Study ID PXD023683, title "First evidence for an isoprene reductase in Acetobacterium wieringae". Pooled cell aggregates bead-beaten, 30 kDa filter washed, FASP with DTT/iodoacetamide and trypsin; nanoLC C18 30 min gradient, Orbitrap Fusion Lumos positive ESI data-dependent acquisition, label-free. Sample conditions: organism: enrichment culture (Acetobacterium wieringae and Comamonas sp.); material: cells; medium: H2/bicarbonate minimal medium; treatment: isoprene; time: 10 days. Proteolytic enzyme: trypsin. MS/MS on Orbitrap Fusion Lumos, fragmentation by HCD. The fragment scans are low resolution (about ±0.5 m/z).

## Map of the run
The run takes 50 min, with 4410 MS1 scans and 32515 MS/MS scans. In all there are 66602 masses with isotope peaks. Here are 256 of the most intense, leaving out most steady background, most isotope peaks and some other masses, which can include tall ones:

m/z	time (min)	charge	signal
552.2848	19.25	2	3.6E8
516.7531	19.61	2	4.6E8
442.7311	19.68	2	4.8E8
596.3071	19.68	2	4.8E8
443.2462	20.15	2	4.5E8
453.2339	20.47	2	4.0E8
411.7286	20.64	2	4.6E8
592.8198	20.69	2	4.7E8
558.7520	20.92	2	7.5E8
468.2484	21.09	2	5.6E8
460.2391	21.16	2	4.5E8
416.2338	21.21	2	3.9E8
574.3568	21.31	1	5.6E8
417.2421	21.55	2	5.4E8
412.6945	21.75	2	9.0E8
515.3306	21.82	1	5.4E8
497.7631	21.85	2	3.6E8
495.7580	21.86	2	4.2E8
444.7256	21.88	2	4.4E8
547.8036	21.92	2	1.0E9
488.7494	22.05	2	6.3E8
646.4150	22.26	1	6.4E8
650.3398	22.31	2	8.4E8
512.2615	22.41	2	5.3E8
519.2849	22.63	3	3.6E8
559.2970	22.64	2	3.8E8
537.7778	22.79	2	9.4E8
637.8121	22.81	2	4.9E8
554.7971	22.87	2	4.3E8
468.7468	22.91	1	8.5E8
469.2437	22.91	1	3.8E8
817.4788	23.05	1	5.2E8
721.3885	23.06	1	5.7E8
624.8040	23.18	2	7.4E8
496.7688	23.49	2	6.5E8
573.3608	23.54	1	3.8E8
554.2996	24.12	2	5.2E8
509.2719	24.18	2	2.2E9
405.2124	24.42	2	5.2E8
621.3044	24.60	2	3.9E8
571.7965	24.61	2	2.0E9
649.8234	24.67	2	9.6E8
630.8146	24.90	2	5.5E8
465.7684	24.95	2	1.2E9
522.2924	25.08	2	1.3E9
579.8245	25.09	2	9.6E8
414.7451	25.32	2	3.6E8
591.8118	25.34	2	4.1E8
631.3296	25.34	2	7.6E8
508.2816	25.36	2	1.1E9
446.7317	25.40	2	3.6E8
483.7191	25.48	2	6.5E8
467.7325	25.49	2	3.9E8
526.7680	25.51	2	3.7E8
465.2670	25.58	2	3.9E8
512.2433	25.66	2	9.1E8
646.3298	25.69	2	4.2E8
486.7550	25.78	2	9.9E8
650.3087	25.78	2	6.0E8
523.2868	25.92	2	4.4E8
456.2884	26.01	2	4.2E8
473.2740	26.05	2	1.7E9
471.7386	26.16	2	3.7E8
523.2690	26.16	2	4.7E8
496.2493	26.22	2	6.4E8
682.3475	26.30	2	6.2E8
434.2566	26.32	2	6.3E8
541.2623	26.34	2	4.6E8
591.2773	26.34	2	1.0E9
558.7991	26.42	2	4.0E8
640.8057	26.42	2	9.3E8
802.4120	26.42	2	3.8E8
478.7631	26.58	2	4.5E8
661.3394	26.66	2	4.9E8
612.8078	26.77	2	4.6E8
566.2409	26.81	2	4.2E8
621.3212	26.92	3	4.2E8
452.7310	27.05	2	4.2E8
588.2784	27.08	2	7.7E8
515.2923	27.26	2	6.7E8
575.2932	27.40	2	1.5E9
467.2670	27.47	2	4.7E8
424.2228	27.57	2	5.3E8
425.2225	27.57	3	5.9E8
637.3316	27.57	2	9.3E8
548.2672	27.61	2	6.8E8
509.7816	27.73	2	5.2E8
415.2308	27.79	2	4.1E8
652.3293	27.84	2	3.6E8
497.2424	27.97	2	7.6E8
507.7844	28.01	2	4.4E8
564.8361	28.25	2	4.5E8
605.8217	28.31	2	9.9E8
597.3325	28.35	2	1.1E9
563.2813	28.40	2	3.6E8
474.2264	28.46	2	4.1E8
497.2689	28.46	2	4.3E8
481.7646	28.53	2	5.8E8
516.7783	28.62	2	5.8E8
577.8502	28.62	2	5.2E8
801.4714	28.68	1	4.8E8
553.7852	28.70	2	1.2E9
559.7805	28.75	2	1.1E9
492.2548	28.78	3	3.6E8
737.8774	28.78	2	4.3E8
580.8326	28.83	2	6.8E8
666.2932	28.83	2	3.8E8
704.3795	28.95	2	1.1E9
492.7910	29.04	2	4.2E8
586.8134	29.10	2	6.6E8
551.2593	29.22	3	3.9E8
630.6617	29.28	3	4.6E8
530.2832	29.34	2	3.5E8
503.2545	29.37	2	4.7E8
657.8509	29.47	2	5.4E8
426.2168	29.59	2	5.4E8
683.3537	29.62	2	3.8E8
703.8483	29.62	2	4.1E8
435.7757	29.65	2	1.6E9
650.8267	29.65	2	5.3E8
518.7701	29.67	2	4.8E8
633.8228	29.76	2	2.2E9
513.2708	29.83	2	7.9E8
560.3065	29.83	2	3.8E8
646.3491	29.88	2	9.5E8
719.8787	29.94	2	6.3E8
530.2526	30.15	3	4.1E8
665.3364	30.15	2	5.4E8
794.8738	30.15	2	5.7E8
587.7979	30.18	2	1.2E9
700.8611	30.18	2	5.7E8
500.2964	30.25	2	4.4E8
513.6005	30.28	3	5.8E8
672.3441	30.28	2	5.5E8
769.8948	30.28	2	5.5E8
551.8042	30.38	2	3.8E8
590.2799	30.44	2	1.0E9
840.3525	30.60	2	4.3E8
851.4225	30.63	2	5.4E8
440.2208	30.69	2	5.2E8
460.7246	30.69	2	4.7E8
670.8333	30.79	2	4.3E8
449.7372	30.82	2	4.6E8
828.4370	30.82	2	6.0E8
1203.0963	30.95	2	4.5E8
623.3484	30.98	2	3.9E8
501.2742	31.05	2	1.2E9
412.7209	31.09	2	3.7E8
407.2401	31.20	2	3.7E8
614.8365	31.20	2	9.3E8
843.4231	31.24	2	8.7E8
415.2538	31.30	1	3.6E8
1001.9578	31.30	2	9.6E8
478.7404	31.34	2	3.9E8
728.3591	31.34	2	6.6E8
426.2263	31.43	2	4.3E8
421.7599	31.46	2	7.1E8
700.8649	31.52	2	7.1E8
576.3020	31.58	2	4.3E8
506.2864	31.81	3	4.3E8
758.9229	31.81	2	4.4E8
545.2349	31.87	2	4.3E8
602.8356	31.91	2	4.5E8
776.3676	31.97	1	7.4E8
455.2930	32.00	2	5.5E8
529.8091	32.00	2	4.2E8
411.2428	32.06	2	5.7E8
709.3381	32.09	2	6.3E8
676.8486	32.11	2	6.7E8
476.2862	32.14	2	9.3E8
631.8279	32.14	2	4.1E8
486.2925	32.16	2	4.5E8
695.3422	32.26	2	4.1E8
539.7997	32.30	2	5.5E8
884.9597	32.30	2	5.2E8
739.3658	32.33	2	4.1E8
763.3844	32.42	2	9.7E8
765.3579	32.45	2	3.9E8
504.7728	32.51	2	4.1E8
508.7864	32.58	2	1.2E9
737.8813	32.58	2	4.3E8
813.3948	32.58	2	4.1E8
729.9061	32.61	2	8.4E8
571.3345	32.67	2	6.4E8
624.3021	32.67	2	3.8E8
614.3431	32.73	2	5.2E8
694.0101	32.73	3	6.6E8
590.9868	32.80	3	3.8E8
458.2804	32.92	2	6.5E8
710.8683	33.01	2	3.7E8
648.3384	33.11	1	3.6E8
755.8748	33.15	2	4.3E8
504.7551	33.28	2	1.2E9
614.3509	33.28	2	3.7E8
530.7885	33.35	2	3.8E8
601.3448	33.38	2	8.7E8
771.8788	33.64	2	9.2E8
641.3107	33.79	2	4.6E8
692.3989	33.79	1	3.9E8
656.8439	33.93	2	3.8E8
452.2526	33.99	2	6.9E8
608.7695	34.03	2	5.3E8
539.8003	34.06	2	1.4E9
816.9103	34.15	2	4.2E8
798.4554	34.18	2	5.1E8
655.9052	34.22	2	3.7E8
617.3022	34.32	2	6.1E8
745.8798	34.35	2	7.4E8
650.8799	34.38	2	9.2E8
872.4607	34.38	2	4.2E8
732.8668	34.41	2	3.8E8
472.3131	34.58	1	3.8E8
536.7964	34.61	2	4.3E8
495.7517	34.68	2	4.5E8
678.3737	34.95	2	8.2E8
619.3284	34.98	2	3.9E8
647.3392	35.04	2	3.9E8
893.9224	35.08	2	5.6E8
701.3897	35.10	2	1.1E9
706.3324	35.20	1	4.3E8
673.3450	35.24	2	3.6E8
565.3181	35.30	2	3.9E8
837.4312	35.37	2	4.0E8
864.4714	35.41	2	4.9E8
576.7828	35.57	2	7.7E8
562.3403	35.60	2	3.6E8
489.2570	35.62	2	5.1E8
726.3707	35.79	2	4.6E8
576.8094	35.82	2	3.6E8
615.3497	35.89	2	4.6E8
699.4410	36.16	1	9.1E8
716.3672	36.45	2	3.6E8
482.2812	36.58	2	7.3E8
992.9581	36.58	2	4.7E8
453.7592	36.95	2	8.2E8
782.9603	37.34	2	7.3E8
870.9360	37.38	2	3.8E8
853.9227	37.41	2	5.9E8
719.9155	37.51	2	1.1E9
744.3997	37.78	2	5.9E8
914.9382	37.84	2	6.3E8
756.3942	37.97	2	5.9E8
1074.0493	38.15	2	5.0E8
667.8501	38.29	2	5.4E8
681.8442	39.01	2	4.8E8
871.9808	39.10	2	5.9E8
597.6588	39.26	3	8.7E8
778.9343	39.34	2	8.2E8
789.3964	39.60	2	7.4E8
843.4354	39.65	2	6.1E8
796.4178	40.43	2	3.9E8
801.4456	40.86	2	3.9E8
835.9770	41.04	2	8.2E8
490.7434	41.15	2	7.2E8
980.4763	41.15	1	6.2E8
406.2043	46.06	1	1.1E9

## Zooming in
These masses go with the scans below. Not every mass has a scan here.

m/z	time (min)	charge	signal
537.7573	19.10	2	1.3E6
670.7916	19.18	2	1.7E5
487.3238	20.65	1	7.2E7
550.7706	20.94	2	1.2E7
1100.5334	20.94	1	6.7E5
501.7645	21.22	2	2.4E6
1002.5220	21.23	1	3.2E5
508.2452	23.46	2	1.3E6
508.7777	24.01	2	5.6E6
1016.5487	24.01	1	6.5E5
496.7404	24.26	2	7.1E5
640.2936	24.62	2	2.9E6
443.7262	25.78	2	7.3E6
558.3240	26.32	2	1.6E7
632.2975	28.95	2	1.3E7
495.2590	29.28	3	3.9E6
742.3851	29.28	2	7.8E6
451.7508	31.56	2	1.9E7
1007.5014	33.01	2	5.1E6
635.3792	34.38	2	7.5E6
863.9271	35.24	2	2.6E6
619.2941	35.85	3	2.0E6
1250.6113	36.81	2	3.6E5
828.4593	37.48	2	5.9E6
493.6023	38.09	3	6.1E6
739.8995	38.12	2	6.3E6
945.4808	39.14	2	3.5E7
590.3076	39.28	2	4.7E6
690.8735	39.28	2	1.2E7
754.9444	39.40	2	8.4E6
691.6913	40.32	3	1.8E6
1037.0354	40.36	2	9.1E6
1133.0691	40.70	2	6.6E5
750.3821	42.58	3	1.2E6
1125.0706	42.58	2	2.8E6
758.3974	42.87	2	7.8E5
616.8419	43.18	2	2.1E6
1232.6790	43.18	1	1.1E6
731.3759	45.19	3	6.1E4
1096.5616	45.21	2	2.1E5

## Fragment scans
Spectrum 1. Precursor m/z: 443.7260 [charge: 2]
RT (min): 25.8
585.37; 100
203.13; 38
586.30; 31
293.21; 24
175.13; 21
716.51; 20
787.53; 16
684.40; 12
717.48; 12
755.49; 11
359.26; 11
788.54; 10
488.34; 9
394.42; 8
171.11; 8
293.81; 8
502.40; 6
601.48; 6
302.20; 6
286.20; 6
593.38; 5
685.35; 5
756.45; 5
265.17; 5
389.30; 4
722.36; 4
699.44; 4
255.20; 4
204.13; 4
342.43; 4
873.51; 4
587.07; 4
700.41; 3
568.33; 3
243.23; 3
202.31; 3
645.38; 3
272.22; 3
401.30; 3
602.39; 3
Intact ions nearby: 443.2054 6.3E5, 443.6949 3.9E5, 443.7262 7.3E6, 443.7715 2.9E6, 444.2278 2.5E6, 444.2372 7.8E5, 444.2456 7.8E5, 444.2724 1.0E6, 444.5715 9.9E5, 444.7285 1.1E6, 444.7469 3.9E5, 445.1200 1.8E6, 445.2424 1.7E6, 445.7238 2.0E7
Labelled peaks:
272.22  y2
359.26  y3
488.34  y4
585.37  y5
293.21  y5 2+
684.40  y6
755.49  y7
203.13  b2
302.20  b3
255.20  y2-NH3
568.33  y5-NH3
175.13  y1 or a2
586.30  y5 isotope
685.35  y6 isotope
756.45  y7 isotope
Top candidate: MAVPESPR (confidence 0.99)

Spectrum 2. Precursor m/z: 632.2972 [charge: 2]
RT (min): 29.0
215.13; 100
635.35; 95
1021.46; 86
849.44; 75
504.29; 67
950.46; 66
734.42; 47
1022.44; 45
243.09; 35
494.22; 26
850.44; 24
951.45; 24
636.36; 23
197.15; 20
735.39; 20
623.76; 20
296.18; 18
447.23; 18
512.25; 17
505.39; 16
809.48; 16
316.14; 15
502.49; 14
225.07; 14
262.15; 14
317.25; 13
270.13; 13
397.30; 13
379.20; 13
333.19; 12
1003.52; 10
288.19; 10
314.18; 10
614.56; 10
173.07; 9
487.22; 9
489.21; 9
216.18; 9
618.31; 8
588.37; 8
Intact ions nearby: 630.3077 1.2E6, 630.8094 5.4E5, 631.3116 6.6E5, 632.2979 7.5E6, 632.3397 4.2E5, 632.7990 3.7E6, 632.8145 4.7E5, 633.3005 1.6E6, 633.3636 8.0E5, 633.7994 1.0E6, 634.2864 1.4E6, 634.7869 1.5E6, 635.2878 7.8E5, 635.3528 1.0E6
Labelled peaks:
262.15  y2
333.19  y3
447.23  y4
504.29  y5
635.35  y6
734.42  y7
849.44  y8
950.46  y9
1021.46  y10
243.09  b2
314.18  b3
316.14  y3-NH3
487.22  y5-NH3
618.31  y6-NH3
1003.52  y10-H2O
225.07  b2-H2O
296.18  b3-H2O
397.30  b4-H2O
512.25  b5-H2O
215.13  a2
505.39  y5 isotope
636.36  y6 isotope
735.39  y7 isotope
850.44  y8 isotope
951.45  y9 isotope
1022.44  y10 isotope
Top candidate: ELATDVMGNADK (confidence 0.99)

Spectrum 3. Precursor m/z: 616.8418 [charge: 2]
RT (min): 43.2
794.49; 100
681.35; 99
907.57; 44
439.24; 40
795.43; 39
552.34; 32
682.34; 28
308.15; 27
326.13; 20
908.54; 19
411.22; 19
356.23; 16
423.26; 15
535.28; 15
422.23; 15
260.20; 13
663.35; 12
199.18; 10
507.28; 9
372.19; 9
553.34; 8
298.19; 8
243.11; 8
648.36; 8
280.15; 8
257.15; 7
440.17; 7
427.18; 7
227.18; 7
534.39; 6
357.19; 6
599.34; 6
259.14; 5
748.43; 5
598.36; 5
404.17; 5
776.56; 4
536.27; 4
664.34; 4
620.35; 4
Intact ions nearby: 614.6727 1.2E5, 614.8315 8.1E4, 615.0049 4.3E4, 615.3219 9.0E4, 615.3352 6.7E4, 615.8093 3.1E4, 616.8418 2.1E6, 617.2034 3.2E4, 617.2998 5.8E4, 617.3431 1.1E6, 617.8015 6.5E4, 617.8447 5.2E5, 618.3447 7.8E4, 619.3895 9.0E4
Labelled peaks:
260.20  y2
423.26  y3
681.35  y5
794.49  y6
907.57  y7
326.13  b3
439.24  b4
243.11  y2-NH3
776.56  y6-H2O
308.15  b3-H2O
422.23  b4-NH3
298.19  a3
411.22  a4
535.28  b5-NH3 or y4-NH3
552.34  y4 or b5
663.35  b6-H2O or y5-H2O
440.17  b4 isotope
682.34  y5 isotope
795.43  y6 isotope
908.54  y7 isotope
Top candidate: (pyro)-QTILLEEYIK (confidence 0.99)

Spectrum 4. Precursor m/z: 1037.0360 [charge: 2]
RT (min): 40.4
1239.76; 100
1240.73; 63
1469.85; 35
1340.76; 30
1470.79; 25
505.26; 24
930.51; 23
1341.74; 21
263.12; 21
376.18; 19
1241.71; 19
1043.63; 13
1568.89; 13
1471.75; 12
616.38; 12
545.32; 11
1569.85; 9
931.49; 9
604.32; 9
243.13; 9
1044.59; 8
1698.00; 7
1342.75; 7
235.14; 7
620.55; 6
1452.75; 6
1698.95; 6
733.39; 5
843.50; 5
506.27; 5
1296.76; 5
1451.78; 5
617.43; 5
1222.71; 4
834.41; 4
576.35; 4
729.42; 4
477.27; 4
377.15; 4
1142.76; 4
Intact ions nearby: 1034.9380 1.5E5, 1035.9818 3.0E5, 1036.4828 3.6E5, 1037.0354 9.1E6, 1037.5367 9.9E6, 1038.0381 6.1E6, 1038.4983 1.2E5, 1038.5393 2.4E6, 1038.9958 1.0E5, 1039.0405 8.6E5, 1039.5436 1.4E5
Labelled peaks:
545.32  y6
616.38  y7
729.42  y8
843.50  y9
930.51  y10
1043.63  y11
1142.76  y12
1239.76  y13
620.55  y13 2+
1340.76  y14
1469.85  y15
1568.89  y16
1698.00  y17
263.12  b2
376.18  b3
505.26  b4
604.32  b5
733.39  b6
834.41  b7
931.49  b8
1222.71  y13-NH3
1451.78  y15-H2O
1452.75  y15-NH3
235.14  a2
477.27  a4
576.35  a5
377.15  b3 isotope
506.27  b4 isotope
617.43  y7 isotope
1044.59  y11 isotope
1240.73  y13 isotope
1341.74  y14 isotope
1470.79  y15 isotope
1569.85  y16 isotope
1698.95  y17 isotope
Top candidate: DFIEVETPVLSNLAGGANAR (confidence 0.99)

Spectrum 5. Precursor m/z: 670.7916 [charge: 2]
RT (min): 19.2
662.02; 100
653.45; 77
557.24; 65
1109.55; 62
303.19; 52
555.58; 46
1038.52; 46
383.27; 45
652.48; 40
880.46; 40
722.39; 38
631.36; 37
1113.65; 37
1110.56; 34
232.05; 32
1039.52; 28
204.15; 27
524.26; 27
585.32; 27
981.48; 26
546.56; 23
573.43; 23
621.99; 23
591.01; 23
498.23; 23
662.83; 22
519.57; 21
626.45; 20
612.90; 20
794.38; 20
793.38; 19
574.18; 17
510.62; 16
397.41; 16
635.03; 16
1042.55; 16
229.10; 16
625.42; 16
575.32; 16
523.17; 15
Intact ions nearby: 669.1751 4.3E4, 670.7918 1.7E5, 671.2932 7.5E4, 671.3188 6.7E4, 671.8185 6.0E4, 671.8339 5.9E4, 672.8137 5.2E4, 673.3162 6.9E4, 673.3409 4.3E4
Labelled peaks:
383.27  y3
498.23  y4
585.32  y5
722.39  y6
793.38  y7
397.41  y7 2+
880.46  y8
981.48  y9
1038.52  y10
1109.55  y11
555.58  y11 2+
591.01  y12 2+
232.05  b2
303.19  b3
229.10  y2-NH3
204.15  a2
662.02  p-H2O 2+
1039.52  y10 isotope
1110.56  y11 isotope
Top candidate: C(cam)AAGTSAHSDHAR (confidence 0.99)

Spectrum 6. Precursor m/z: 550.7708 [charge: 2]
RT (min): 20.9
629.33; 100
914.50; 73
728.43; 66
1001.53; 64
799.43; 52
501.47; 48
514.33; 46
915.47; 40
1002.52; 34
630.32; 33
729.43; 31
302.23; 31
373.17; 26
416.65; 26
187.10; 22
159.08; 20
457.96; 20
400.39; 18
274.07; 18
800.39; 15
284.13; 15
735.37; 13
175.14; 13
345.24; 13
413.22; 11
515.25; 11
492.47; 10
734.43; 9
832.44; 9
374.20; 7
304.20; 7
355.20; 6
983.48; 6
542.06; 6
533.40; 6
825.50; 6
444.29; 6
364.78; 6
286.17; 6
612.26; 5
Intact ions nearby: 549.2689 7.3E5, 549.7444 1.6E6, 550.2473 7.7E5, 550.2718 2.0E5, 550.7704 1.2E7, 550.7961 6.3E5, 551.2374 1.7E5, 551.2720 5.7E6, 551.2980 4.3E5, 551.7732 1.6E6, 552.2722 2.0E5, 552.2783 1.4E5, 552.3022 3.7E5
Labelled peaks:
175.14  y1
413.22  y3
514.33  y4
629.33  y5
728.43  y6
364.78  y6 2+
799.43  y7
400.39  y7 2+
914.50  y8
457.96  y8 2+
1001.53  y9
501.47  y9 2+
187.10  b2
302.23  b3
373.17  b4
612.26  y5-NH3
983.48  y9-H2O
492.47  y9-H2O 2+
284.13  b3-H2O
355.20  b4-H2O
159.08  a2
274.07  a3
345.24  a4
444.29  a5
374.20  b4 isotope
515.25  y4 isotope
630.32  y5 isotope
729.43  y6 isotope
800.39  y7 isotope
915.47  y8 isotope
1002.52  y9 isotope
Top candidate: VSDAVDTTHR (confidence 0.99)

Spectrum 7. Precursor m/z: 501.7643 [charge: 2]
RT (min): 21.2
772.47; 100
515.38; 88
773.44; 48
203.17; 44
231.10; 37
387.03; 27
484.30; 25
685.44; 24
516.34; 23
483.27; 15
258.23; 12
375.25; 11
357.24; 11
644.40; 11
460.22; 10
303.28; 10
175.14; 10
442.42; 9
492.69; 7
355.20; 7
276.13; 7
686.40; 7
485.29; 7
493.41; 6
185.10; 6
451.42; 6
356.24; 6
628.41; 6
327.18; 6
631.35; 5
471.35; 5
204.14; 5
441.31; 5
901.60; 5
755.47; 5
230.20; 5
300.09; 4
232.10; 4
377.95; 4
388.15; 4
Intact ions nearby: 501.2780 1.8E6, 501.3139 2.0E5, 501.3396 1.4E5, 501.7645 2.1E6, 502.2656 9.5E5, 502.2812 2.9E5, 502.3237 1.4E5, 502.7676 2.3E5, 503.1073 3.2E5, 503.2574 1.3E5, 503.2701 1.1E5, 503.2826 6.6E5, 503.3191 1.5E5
Labelled peaks:
303.28  y2
515.38  y4
258.23  y4 2+
628.41  y5
685.44  y6
772.47  y7
387.03  y7 2+
901.60  y8
451.42  y8 2+
231.10  b2
375.25  b4
755.47  y7-NH3
442.42  y8-H2O 2+
300.09  b3-H2O
357.24  b4-H2O
203.17  a2
516.34  y4 isotope
686.40  y6 isotope
773.44  y7 isotope
Top candidate: TESGIPDRK (confidence 0.99)

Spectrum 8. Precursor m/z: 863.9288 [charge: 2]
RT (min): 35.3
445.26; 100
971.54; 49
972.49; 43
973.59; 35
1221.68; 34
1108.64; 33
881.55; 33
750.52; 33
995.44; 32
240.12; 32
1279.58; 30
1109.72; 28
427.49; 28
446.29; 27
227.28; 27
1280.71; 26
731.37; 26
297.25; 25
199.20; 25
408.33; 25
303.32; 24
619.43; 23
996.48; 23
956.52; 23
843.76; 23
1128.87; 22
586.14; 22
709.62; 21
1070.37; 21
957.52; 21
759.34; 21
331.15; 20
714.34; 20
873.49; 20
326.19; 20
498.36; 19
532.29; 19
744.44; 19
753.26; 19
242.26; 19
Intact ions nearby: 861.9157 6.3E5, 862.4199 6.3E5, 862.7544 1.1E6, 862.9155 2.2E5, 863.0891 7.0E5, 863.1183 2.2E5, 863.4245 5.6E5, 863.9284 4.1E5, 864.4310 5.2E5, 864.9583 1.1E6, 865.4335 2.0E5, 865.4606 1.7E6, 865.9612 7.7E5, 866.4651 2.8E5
Labelled peaks:
445.26  y5
532.29  y6
750.52  y8
881.55  y9
995.44  y10
498.36  y10 2+
1108.64  y11
1221.68  y12
240.12  b2-H2O
331.15  y4-NH3 or a3
619.43  y7 or b5
446.29  y5 isotope
996.48  y10 isotope
1109.72  y11 isotope
Top candidate: EKTFLLNMMSSPGSGK (confidence 0.99)

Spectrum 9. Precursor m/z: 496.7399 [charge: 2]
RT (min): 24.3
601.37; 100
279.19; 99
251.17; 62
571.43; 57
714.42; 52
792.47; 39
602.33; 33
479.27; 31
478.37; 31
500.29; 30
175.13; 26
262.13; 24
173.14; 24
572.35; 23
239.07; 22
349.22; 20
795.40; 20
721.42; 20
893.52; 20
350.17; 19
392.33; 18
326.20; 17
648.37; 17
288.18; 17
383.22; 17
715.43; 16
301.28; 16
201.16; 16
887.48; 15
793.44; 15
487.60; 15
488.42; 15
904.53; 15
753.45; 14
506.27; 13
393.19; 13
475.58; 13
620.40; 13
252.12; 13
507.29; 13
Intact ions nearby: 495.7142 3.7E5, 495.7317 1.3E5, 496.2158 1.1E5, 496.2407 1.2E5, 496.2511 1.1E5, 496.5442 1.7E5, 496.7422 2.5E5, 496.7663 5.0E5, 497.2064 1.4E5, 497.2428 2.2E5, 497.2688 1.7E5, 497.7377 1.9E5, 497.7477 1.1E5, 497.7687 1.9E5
Labelled peaks: none made
Top candidate: unknown

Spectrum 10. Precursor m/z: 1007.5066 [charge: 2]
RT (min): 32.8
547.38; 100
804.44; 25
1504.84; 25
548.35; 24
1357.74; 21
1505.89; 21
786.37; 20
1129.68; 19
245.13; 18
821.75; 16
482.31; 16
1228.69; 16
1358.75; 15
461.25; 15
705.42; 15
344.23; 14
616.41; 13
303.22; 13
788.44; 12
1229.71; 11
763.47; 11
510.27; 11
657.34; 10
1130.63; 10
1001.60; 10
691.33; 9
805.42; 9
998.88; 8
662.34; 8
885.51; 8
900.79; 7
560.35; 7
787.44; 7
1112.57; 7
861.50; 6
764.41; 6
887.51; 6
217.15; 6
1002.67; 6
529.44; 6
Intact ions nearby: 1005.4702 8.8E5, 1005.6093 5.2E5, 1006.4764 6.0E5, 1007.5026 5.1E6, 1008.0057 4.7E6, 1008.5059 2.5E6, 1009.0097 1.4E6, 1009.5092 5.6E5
Labelled peaks:
616.41  y5
788.44  y7
887.51  y8
1001.60  y9
1129.68  y10
1228.69  y11
1357.74  y12
1504.84  y13
821.75  y14 2+
900.79  y16 2+
510.27  b5
657.34  b6
786.37  b7
885.51  b8
1112.57  y10-NH3
482.31  a5
787.44  b7 isotope
1002.67  y9 isotope
1130.63  y10 isotope
1229.71  y11 isotope
1358.75  y12 isotope
1505.89  y13 isotope
Top candidate: VDSAHFEVQNVGDNIITR (confidence 0.99)

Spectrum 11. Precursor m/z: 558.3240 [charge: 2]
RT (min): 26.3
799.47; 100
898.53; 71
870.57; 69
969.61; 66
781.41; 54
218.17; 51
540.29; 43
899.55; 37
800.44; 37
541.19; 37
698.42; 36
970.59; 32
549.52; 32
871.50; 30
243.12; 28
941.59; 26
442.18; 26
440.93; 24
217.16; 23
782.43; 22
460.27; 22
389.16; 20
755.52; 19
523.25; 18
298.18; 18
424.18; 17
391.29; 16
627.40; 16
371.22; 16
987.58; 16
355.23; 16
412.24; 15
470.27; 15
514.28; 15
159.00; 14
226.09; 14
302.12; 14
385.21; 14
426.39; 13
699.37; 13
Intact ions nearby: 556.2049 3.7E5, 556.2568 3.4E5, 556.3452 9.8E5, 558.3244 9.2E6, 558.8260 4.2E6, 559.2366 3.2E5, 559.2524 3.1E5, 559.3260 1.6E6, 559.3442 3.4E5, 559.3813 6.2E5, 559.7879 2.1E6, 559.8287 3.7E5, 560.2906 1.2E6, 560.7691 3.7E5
Labelled peaks:
218.17  y2
385.21  b3
514.28  b4
627.40  b5
698.42  b6
799.47  b7
898.53  b8
969.61  b9
781.41  b7-H2O
941.59  a9
549.52  p-H2O 2+
699.37  b6 isotope
800.44  b7 isotope
899.55  b8 isotope
970.59  b9 isotope
Top candidate: IRDELATVAK (confidence 0.99)

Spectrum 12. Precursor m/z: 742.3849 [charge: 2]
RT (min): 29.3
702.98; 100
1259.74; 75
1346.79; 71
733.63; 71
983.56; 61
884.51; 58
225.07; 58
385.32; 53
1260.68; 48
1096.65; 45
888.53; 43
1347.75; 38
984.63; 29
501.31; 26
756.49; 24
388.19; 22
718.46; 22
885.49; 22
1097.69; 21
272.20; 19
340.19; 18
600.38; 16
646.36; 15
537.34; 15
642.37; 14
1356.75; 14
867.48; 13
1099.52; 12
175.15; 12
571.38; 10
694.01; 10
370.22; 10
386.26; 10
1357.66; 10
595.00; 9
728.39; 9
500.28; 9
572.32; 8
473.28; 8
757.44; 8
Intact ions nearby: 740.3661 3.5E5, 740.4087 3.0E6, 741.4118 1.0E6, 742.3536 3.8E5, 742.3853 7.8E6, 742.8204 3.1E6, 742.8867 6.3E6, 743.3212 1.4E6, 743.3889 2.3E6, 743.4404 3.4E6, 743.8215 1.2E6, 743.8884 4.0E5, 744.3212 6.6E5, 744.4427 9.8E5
Labelled peaks:
175.15  y1
272.20  y2
385.32  y3
500.28  y4
571.38  y5
642.37  y6
756.49  y7
884.51  y8
983.56  y9
1096.65  y10
1259.74  y11
1346.79  y12
225.07  b2
388.19  b3
501.31  b4
600.38  b5
728.39  b6
1099.52  b10
867.48  y8-NH3
370.22  b3-H2O
473.28  a4
733.63  p-H2O 2+
386.26  y3 isotope
757.44  y7 isotope
885.49  y8 isotope
1097.69  y10 isotope
1260.68  y11 isotope
1347.75  y12 isotope
Top candidate: HSYLVQNAADIPR (confidence 0.99)

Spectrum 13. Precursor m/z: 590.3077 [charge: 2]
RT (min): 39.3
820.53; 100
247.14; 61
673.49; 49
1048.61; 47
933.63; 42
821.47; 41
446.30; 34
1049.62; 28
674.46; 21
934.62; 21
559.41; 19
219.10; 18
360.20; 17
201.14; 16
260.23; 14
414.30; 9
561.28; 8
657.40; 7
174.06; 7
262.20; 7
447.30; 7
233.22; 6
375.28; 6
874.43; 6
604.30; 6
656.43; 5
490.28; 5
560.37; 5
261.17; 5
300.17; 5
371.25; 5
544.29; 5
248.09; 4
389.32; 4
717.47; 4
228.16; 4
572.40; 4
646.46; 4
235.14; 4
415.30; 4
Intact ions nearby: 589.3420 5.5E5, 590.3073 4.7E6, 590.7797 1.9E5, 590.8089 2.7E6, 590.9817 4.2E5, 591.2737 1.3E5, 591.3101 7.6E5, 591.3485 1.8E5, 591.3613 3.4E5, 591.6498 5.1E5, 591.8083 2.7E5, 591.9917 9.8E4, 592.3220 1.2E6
Labelled peaks:
260.23  y2
389.32  y3
446.30  y4
559.41  y5
673.49  y6
820.53  y7
933.63  y8
1048.61  y9
247.14  b2
360.20  b3
371.25  y3-H2O
656.43  y6-NH3
490.28  b4-NH3
604.30  b5-NH3
717.47  b6-NH3
219.10  a2
447.30  y4 isotope
560.37  y5 isotope
674.46  y6 isotope
821.47  y7 isotope
934.62  y8 isotope
1049.62  y9 isotope
Top candidate: MDIFNIGEIK (confidence 0.99)

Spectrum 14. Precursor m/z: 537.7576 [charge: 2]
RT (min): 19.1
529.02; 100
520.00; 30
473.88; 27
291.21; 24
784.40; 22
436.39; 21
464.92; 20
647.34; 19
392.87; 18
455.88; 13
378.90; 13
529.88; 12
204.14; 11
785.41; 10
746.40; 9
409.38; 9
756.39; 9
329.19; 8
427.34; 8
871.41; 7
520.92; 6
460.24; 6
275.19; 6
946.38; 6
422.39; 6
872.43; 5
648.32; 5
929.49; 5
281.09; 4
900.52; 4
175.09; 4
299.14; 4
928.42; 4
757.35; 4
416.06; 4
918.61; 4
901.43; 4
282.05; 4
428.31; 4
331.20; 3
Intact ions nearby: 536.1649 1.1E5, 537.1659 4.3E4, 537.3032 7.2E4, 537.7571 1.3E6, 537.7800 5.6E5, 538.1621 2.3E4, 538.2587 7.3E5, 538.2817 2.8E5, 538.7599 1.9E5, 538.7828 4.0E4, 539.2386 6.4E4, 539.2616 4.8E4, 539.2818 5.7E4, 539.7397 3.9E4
Labelled peaks:
204.14  y2
291.21  y3
746.40  y8
329.19  b3
647.34  b7
784.40  b8
392.87  b8 2+
871.41  b9
436.39  b9 2+
928.42  b10
464.92  b10 2+
756.39  a8
529.02  p-H2O 2+
648.32  b7 isotope
785.41  b8 isotope
Top candidate: RGDGGFGHSGK (confidence 0.85); other (confidence 0.15)

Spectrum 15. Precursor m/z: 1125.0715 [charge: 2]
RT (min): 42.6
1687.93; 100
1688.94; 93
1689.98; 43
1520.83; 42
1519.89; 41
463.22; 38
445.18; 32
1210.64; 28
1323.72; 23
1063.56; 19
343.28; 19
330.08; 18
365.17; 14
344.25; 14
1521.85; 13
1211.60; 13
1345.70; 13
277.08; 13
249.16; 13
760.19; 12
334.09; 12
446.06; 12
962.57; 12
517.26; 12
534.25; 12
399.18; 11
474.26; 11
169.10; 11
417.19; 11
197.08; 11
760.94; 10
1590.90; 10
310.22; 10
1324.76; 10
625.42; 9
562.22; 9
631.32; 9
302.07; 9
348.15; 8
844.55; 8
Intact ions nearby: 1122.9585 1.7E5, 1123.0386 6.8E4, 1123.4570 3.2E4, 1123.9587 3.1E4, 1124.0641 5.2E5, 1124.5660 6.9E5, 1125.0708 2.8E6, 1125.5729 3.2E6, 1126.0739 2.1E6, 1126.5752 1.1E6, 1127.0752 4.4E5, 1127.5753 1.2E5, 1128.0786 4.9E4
Labelled peaks:
343.28  y3
474.26  y4
962.57  y8
1063.56  y9
1210.64  y10
1323.72  y11
1519.89  y13
1590.90  y14
1687.93  y15
277.08  b2
348.15  b3
463.22  b4
562.22  b5
330.08  b3-H2O
445.18  b4-H2O
249.16  a2
534.25  a5
631.32  a6
446.06  b4-H2O isotope
1211.60  y10 isotope
1324.76  y11 isotope
1520.83  y13 isotope
1688.94  y15 isotope
Top candidate: EFADVPAPVLFTTNC(cam)IMPVK (confidence 0.99)

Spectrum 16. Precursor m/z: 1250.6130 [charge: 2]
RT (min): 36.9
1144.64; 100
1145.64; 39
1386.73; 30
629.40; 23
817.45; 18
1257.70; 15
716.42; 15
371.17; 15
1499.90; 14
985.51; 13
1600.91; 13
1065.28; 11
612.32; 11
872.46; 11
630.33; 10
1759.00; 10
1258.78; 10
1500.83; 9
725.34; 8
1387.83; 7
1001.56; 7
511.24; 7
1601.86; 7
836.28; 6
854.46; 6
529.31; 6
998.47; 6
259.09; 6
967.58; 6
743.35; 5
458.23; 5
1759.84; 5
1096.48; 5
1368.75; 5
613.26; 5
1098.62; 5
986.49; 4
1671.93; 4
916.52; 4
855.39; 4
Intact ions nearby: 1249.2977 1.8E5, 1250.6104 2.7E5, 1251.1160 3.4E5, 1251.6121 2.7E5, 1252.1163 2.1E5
Labelled peaks:
629.40  y6
716.42  y7
817.45  y8
916.52  y9
1144.64  y11
1257.70  y12
1386.73  y13
1499.90  y14
1600.91  y15
1671.93  y16
1759.00  y17
1065.28  y21 2+
259.09  b2
1001.56  b10
612.32  y6-NH3
1368.75  y13-H2O
725.34  b7-NH3
1096.48  b11-H2O
872.46  a9
630.33  y6 isotope
1145.64  y11 isotope
1258.78  y12 isotope
1387.83  y13 isotope
1500.83  y14 isotope
1601.86  y15 isotope
1759.84  y17 isotope
Top candidate: EEIPSGESATIEIPMVTSPNAEAK (confidence 0.99)

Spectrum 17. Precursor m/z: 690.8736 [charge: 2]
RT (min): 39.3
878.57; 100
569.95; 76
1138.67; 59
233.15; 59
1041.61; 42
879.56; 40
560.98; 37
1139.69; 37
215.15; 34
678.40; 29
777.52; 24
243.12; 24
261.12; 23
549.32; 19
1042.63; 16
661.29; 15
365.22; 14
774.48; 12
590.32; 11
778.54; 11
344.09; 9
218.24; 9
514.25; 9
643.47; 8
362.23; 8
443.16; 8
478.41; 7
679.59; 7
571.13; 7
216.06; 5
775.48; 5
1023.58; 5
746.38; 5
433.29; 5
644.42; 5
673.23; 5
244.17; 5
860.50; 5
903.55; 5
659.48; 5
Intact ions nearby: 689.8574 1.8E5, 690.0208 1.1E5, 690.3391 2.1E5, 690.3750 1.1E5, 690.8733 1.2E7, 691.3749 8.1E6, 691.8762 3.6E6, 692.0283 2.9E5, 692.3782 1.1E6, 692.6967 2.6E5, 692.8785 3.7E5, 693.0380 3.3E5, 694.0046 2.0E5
Labelled peaks:
218.24  y2
365.22  y3
478.41  y4
549.32  y5
678.40  y6
777.52  y7
878.57  y8
1041.61  y9
1138.67  y10
569.95  y10 2+
243.12  b2
903.55  b8
860.50  y8-H2O
1023.58  y9-H2O
560.98  y10-H2O 2+
215.15  a2
679.59  y6 isotope
778.54  y7 isotope
879.56  y8 isotope
1042.63  y9 isotope
1139.69  y10 isotope
Top candidate: IEPYTVEALFAK (confidence 0.99)

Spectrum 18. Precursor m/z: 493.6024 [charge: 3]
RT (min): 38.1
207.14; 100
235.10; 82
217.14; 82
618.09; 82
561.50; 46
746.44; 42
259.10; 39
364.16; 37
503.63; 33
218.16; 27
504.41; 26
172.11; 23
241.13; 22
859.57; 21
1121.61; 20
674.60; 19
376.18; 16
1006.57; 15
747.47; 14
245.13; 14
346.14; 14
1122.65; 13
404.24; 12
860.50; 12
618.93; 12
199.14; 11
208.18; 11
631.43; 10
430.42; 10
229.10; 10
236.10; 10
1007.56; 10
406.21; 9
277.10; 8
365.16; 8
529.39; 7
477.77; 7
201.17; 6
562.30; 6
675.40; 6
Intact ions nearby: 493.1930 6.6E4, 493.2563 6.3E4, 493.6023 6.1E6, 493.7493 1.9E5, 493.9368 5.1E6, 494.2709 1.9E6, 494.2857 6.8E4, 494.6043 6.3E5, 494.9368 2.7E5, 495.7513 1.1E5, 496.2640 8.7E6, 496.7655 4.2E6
Labelled peaks:
218.16  y2
404.24  y4
631.43  y6
746.44  y7
859.57  y8
430.42  y8 2+
1006.57  y9
503.63  y9 2+
1121.61  y10
561.50  y10 2+
618.09  y11 2+
674.60  y12 2+
245.13  b2
201.17  y2-NH3
529.39  b9-H2O 2+
217.14  a2
747.47  y7 isotope
860.50  y8 isotope
1007.56  y9 isotope
1122.65  y10 isotope
Top candidate: MILDFIDKVGEAK (confidence 0.99)

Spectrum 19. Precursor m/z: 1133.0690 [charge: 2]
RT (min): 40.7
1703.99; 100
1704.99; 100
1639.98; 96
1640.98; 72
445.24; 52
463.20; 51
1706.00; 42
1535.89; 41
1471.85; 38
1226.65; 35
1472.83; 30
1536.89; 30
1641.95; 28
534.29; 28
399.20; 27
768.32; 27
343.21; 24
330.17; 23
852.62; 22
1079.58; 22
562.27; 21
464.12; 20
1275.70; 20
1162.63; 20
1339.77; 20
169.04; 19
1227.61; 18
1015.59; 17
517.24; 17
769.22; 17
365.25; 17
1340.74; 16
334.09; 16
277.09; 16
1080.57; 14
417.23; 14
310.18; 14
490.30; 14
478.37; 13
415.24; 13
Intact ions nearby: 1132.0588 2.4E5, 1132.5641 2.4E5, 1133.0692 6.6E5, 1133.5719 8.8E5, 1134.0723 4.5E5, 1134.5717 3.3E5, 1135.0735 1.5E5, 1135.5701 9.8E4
Relative to scan 15, the neutral mass is about 15.99 Da heavier. The peaks in common include scan 15's b2, b4, b5 and y3. Moved by the same mass: that scan's y4 to 490.30, y9 to 1079.58, y10 to 1226.65, y11 to 1339.77, y13 to 1535.89.
Labelled peaks:
343.21  y3
490.30  y4
1079.58  y9
1226.65  y10
1339.77  y11
1535.89  y13
768.32  y13 2+
1703.99  y15
852.62  y15 2+
277.09  b2
463.20  b4
562.27  b5
330.17  b3-H2O
445.24  b4-H2O
534.29  a5
464.12  b4 isotope
1080.57  y9 isotope
1227.61  y10 isotope
1340.74  y11 isotope
1536.89  y13 isotope
1704.99  y15 isotope
Top candidate: EFADVPAPVLFTTNC(cam)IM(ox)PVK (confidence 0.90)

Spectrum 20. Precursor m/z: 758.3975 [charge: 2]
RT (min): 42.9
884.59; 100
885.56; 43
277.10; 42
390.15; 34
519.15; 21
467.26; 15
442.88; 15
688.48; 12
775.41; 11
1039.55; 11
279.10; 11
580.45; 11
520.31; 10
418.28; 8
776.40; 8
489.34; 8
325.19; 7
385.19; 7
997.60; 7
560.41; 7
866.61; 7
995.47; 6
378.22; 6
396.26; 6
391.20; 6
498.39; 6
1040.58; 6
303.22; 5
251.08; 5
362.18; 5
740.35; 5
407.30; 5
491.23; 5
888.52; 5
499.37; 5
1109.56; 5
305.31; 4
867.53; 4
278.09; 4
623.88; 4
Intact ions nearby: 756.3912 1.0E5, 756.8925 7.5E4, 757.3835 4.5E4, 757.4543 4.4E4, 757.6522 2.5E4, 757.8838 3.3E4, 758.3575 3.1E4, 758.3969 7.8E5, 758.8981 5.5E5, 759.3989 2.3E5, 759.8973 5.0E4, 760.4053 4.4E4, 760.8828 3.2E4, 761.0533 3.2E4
Labelled peaks:
305.31  y3
418.28  y4
489.34  y5
560.41  y6
688.48  y7
884.59  y9
442.88  y9 2+
997.60  y10
390.15  b3
519.15  b4
866.61  y9-H2O
1109.56  y11-NH3
362.18  a3
491.23  a4
391.20  b3 isotope
520.31  b4 isotope
885.56  y9 isotope
Top candidate: (pyro)-QMFEIPVQAAIGTK (confidence 0.99)

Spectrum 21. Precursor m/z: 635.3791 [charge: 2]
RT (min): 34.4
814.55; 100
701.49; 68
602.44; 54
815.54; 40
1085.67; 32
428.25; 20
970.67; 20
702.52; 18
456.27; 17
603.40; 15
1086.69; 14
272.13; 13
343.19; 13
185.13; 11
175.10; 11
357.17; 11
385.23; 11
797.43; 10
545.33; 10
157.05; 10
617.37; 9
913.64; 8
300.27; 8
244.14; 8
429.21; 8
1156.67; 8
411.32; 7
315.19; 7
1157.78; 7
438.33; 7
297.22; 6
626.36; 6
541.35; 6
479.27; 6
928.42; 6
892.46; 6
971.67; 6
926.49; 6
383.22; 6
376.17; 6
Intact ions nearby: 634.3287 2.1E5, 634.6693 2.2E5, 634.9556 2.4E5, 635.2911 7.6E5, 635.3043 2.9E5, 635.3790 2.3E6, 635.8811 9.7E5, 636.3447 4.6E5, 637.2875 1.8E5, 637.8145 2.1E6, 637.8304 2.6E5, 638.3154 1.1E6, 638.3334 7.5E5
Labelled peaks:
175.10  y1
545.33  y5
602.44  y6
701.49  y7
814.55  y8
913.64  y9
970.67  y10
1085.67  y11
1156.67  y12
185.13  b2
300.27  b3
357.17  b4
456.27  b5
797.43  y8-NH3
438.33  b5-H2O
272.13  a3
428.25  a5
541.35  a6
157.05  y1-H2O or a2
626.36  p-H2O 2+
603.40  y6 isotope
702.52  y7 isotope
815.54  y8 isotope
971.67  y10 isotope
1086.69  y11 isotope
1157.78  y12 isotope
Top candidate: LADGVIVGSAIVR (confidence 0.99)

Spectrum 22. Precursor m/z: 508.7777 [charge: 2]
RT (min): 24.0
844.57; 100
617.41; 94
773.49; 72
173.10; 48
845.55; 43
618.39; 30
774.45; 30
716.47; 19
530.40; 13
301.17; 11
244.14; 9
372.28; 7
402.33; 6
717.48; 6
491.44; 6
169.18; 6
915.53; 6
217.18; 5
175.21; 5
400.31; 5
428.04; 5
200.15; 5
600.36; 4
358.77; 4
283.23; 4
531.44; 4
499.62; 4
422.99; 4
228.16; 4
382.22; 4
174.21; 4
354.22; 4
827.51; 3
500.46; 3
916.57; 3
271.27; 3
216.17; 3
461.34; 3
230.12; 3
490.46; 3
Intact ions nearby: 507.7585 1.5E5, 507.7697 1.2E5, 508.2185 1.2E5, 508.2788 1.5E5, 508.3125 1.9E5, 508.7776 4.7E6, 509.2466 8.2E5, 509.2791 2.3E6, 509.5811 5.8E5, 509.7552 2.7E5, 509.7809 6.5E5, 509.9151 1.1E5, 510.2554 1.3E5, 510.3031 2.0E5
Labelled peaks:
175.21  y1
402.33  y3
530.40  y4
617.41  y5
716.47  y6
358.77  y6 2+
773.49  y7
844.57  y8
422.99  y8 2+
915.53  y9
173.10  b2
244.14  b3
301.17  b4
400.31  b5
271.27  y2-NH3
600.36  y5-NH3
827.51  y8-NH3
283.23  b4-H2O
382.22  b5-H2O
216.17  a3
372.28  a5
531.44  y4 isotope
618.39  y5 isotope
717.48  y6 isotope
774.45  y7 isotope
845.55  y8 isotope
916.57  y9 isotope
Top candidate: TAAGVSQNLR (confidence 0.99)

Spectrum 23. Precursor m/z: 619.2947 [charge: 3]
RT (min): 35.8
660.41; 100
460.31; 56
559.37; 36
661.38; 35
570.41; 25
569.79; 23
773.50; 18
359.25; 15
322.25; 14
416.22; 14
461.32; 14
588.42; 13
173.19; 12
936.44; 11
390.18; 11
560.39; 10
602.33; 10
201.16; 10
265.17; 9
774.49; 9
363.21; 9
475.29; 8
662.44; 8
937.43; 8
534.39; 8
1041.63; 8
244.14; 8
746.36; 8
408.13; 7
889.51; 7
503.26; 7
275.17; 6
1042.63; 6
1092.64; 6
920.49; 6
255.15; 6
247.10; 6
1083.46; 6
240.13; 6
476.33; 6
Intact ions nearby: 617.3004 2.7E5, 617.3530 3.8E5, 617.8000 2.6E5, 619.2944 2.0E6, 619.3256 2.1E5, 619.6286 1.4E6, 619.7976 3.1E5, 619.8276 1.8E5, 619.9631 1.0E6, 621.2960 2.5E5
Labelled peaks:
359.25  y3
460.31  y4
559.37  y5
660.41  y6
773.50  y7
920.49  y8
1092.64  y10
408.13  b3
936.44  b8
1083.46  b9
255.15  y2-NH3
602.33  y11-H2O 2+
275.17  b2-H2O
390.18  b3-H2O
503.26  b4-H2O
746.36  b6-H2O
265.17  a2
461.32  y4 isotope
560.39  y5 isotope
661.38  y6 isotope
774.49  y7 isotope
937.43  b8 isotope
Top candidate: EYDINEGDFITVTSPR (confidence 0.99)

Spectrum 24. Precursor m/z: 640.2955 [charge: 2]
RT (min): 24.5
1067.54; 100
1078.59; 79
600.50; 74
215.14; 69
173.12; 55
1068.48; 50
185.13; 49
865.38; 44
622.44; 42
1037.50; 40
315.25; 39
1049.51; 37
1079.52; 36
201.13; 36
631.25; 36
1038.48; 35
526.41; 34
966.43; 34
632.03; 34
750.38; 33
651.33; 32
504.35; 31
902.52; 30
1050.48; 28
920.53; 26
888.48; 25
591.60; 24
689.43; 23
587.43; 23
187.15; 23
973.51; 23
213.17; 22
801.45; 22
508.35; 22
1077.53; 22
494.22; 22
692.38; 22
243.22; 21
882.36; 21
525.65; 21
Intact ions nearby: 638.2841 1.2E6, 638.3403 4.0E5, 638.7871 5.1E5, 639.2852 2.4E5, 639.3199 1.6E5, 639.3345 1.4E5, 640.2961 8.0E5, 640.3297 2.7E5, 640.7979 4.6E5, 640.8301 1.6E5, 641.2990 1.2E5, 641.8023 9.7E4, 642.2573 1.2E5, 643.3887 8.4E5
Against scan 2, the neutral mass is about 16.00 Da heavier. Recurring here: scan 2's b2 and y5. Shifted by that mass: scan 2's y6 to 651.33, y7 to 750.38, y8 to 865.38, y9 to 966.43, y10 to 1037.50.
Labelled peaks:
504.35  y5
651.33  y6
750.38  y7
865.38  y8
966.43  y9
1037.50  y10
243.22  b2
215.14  a2
631.25  p-H2O 2+
Top candidate: ELATDVM(ox)GNADK (confidence 0.99)

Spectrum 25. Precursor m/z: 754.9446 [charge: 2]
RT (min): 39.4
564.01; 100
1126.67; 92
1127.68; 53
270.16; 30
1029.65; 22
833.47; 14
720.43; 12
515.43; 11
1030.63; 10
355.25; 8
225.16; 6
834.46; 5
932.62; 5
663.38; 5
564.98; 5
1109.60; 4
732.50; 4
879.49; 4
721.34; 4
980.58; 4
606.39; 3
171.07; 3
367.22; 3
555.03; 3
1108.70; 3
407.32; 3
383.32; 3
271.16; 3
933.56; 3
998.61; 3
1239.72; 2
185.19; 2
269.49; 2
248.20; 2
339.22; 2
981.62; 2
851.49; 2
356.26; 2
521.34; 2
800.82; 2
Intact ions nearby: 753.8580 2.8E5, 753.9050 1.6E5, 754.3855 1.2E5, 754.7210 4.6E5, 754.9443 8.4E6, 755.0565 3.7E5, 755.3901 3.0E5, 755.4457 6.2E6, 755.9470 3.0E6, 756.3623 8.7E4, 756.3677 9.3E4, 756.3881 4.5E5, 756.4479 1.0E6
Labelled peaks:
248.20  y2
606.39  y5
663.38  y6
720.43  y7
833.47  y8
932.62  y9
1029.65  y10
515.43  y10 2+
1126.67  y11
564.01  y11 2+
1239.72  y12
171.07  b2
270.16  b3
383.32  b4
1108.70  y11-H2O
1109.60  y11-NH3
555.03  y11-H2O 2+
355.25  a4
721.34  y7 isotope
834.46  y8 isotope
933.56  y9 isotope
1030.63  y10 isotope
1127.68  y11 isotope
Top candidate: LGVIPPVLGGPNFTK (confidence 0.99)

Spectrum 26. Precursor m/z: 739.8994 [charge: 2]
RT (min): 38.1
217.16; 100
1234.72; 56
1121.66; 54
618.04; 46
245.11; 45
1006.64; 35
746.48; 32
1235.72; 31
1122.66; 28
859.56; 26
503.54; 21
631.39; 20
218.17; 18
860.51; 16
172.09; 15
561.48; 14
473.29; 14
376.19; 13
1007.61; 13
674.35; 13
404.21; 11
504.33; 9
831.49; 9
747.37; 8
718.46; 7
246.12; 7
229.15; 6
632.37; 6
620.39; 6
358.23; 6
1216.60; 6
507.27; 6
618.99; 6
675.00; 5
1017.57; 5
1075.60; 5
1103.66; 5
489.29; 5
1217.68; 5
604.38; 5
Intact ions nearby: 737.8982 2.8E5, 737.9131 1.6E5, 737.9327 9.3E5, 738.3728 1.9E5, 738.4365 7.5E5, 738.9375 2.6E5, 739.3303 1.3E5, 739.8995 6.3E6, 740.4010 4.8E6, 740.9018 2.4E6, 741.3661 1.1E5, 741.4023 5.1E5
The same neutral mass as scan 18, at another charge and at about the same time. Shared peaks include that scan's y6, y7, y8, y9, y10, y10 2+, y11 2+ and y12 2+.
Labelled peaks:
218.17  y2
404.21  y4
631.39  y6
746.48  y7
859.56  y8
1006.64  y9
1121.66  y10
561.48  y10 2+
1234.72  y11
618.04  y11 2+
674.35  y12 2+
245.11  b2
358.23  b3
473.29  b4
620.39  b5
1075.60  b9
1103.66  y10-H2O
1216.60  y11-H2O
831.49  b7-NH3
217.16  a2
632.37  y6 isotope
747.37  y7 isotope
860.51  y8 isotope
1007.61  y9 isotope
1122.66  y10 isotope
1235.72  y11 isotope
Top candidate: MILDFIDKVGEAK (confidence 0.99)

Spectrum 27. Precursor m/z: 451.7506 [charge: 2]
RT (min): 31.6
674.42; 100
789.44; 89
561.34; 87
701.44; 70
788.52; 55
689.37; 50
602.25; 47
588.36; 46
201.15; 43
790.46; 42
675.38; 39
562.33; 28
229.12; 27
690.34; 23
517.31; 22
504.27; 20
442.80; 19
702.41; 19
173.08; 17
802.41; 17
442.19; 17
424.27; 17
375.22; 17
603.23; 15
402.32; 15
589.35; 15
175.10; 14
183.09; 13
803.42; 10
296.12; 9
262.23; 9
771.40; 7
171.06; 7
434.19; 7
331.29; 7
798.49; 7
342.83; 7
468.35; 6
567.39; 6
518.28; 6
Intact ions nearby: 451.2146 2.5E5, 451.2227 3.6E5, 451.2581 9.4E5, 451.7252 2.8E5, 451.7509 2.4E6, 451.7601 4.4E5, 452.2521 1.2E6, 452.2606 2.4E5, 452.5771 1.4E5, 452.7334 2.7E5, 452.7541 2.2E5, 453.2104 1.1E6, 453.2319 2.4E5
Labelled peaks:
175.10  y1
262.23  y2
375.22  y3
504.27  y4
561.34  y5
674.42  y6
789.44  y7
229.12  b2
771.40  y7-H2O
201.15  a2
442.80  p-H2O 2+
562.33  y5 isotope
675.38  y6 isotope
790.46  y7 isotope
Top candidate: LDLGEISR (confidence 0.99)

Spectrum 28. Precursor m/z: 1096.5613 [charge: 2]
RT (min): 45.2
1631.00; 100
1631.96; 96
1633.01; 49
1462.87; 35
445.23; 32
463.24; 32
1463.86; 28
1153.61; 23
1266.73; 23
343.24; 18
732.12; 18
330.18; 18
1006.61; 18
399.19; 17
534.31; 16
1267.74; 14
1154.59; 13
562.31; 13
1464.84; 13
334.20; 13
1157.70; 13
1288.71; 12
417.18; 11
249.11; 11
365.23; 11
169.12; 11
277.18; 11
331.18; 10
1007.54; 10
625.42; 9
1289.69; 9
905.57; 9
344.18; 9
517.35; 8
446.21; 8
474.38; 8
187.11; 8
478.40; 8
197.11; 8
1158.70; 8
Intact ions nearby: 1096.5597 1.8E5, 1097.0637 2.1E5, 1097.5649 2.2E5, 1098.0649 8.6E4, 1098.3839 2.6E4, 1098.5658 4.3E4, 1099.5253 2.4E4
Relative to scan 15, the neutral mass is about 57.02 Da lighter. Recurring here: scan 15's b2, b4, b5, y3 and y4. Shifted by that mass: that scan's y8 to 905.57, y9 to 1006.61, y10 to 1153.61, y11 to 1266.73, y13 to 1462.87.
Labelled peaks:
343.24  y3
474.38  y4
905.57  y8
1006.61  y9
1153.61  y10
1266.73  y11
1462.87  y13
732.12  y13 2+
1631.00  y15
277.18  b2
463.24  b4
562.31  b5
330.18  b3-H2O
445.23  b4-H2O
249.11  a2
534.31  a5
446.21  b4-H2O isotope
1007.54  y9 isotope
1154.59  y10 isotope
1267.74  y11 isotope
1463.86  y13 isotope
1631.96  y15 isotope
Top candidate: EFADVPAPVLFTTNCIMPVK (confidence 0.99)

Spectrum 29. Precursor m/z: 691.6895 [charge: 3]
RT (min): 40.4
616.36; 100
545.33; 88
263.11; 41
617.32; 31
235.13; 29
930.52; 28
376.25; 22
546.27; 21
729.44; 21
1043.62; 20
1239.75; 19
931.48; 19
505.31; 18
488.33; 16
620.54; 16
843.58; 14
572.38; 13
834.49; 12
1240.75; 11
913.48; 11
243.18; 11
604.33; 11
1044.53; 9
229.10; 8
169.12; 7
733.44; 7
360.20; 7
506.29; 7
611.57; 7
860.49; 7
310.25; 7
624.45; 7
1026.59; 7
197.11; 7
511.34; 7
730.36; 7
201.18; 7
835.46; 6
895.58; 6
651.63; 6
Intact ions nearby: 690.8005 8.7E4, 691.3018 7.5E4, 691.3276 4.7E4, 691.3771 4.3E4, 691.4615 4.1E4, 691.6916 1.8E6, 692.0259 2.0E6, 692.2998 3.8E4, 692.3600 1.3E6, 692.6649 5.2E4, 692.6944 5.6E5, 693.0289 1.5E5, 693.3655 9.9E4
Same neutral mass as scan 4, at another charge and at about the same time. Recurring here: that scan's y6, y7, y8, y9, y10, y11, y13 and y13 2+.
Labelled peaks:
360.20  y3
488.33  y5
545.33  y6
616.36  y7
729.44  y8
843.58  y9
930.52  y10
1043.62  y11
1239.75  y13
620.54  y13 2+
263.11  b2
376.25  b3
505.31  b4
604.33  b5
733.44  b6
834.49  b7
229.10  y2-NH3
1026.59  y11-NH3
611.57  y13-H2O 2+
235.13  a2
913.48  b8-H2O or y10-NH3
506.29  b4 isotope
546.27  y6 isotope
617.32  y7 isotope
730.36  y8 isotope
835.46  b7 isotope
1044.53  y11 isotope
1240.75  y13 isotope
Top candidate: DFIEVETPVLSNLAGGANAR (confidence 0.99)

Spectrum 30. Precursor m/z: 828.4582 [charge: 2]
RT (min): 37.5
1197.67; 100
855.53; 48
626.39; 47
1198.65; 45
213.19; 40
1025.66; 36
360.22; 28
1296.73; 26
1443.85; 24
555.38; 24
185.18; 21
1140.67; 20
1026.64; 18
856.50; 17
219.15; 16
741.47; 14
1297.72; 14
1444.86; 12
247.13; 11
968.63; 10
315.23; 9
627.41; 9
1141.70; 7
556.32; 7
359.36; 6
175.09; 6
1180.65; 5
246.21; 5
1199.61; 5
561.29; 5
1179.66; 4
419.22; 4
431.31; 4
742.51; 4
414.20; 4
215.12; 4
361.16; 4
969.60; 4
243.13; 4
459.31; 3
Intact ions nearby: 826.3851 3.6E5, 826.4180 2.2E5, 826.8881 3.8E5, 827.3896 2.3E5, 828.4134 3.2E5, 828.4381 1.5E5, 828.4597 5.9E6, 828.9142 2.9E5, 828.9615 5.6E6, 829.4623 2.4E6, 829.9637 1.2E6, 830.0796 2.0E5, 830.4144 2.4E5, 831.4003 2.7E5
Labelled peaks:
175.09  y1
246.21  y2
359.36  y3
555.38  y5
626.39  y6
741.47  y7
855.53  y8
968.63  y9
1025.66  y10
1140.67  y11
1197.67  y12
1296.73  y13
1443.85  y14
213.19  b2
360.22  b3
459.31  b4
1297.72  b13
419.22  y8-H2O 2+
1179.66  y12-H2O
185.18  a2
431.31  a4
361.16  b3 isotope
556.32  y5 isotope
627.41  y6 isotope
742.51  y7 isotope
856.50  y8 isotope
969.60  y9 isotope
1026.64  y10 isotope
1141.70  y11 isotope
1444.86  y14 isotope
Top candidate: IVFVGDGINDAPVLAR (confidence 0.99)

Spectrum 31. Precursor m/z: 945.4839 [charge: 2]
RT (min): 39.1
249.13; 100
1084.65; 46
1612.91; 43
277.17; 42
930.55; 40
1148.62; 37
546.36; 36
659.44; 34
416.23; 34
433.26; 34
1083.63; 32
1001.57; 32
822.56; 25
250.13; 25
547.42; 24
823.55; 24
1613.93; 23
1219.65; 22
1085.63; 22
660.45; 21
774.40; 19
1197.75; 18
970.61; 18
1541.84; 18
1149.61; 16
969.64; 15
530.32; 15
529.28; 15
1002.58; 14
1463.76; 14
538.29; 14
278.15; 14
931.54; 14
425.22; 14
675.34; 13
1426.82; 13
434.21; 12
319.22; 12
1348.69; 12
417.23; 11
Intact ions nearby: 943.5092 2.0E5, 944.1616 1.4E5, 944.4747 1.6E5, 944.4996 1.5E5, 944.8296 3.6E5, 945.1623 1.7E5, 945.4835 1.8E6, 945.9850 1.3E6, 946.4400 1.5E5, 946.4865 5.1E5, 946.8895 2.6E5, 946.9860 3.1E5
Labelled peaks:
530.32  y4
659.44  y5
774.40  y6
930.55  y8
1001.57  y9
1148.62  y10
1219.65  y11
1348.69  y12
1463.76  y13
931.54  y8 isotope
1002.58  y9 isotope
1149.61  y10 isotope
Top candidate: ILSLDEAFAGVDEQNIR (confidence 0.50); IISLDEAFAGVDEQNIR (confidence 0.50)
These differ only by I and L, which have the same mass.

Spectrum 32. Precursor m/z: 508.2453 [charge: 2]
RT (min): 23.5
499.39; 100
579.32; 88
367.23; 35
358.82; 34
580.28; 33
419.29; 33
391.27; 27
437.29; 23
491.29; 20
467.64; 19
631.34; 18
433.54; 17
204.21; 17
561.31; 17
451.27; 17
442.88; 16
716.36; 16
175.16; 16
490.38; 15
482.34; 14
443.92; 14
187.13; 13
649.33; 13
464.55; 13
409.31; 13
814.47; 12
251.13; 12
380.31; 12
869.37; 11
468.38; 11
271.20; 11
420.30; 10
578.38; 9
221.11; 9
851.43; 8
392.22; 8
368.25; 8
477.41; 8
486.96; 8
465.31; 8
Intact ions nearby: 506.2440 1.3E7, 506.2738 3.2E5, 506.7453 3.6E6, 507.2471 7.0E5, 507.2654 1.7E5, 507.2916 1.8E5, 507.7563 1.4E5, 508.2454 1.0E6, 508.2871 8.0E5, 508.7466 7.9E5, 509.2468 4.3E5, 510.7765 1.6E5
Labelled peaks:
204.21  y2
367.23  y3
482.34  y4
579.32  y5
716.36  y6
358.82  y6 2+
187.13  b2
437.29  b4
649.33  b6
869.37  b8
561.31  y5-H2O
419.29  b4-H2O
631.34  b6-H2O
851.43  b8-H2O
409.31  a4
499.39  p-H2O 2+
368.25  y3 isotope
420.30  b4-H2O isotope
580.28  y5 isotope
Top candidate: EGIHPN(deam)YGK (confidence 0.99)

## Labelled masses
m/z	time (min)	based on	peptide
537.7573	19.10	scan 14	RGDGGFGHSGK
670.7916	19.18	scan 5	C(cam)AAGTSAHSDHAR
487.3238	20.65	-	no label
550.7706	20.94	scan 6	VSDAVDTTHR
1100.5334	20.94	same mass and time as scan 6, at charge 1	VSDAVDTTHR
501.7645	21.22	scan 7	TESGIPDRK
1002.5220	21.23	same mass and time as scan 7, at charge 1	TESGIPDRK
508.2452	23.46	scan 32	EGIHPN(deam)YGK
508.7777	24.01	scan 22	TAAGVSQNLR
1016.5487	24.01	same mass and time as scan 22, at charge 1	TAAGVSQNLR
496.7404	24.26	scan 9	no label
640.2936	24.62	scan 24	ELATDVM(ox)GNADK
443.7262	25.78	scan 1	MAVPESPR
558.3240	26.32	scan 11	IRDELATVAK
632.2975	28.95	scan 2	ELATDVMGNADK
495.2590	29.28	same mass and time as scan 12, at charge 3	HSYLVQNAADIPR
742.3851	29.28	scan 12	HSYLVQNAADIPR
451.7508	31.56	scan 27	LDLGEISR
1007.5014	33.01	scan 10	VDSAHFEVQNVGDNIITR
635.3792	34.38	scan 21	LADGVIVGSAIVR
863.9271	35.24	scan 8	EKTFLLNMMSSPGSGK
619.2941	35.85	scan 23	EYDINEGDFITVTSPR
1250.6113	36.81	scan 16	EEIPSGESATIEIPMVTSPNAEAK
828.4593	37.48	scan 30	IVFVGDGINDAPVLAR
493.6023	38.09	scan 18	MILDFIDKVGEAK
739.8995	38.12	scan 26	MILDFIDKVGEAK
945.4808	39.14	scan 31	ILSLDEAFAGVDEQNIR (I or L uncertain)
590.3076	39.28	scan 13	MDIFNIGEIK
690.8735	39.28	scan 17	IEPYTVEALFAK
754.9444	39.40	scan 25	LGVIPPVLGGPNFTK
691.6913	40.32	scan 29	DFIEVETPVLSNLAGGANAR
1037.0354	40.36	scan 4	DFIEVETPVLSNLAGGANAR
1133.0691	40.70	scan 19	EFADVPAPVLFTTNC(cam)IM(ox)PVK
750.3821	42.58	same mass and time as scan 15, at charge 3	EFADVPAPVLFTTNC(cam)IMPVK
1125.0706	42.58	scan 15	EFADVPAPVLFTTNC(cam)IMPVK
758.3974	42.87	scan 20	(pyro)-QMFEIPVQAAIGTK
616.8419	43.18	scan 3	(pyro)-QTILLEEYIK
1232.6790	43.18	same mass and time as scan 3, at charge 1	(pyro)-QTILLEEYIK
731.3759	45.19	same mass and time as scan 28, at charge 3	EFADVPAPVLFTTNCIMPVK
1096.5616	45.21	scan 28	EFADVPAPVLFTTNCIMPVK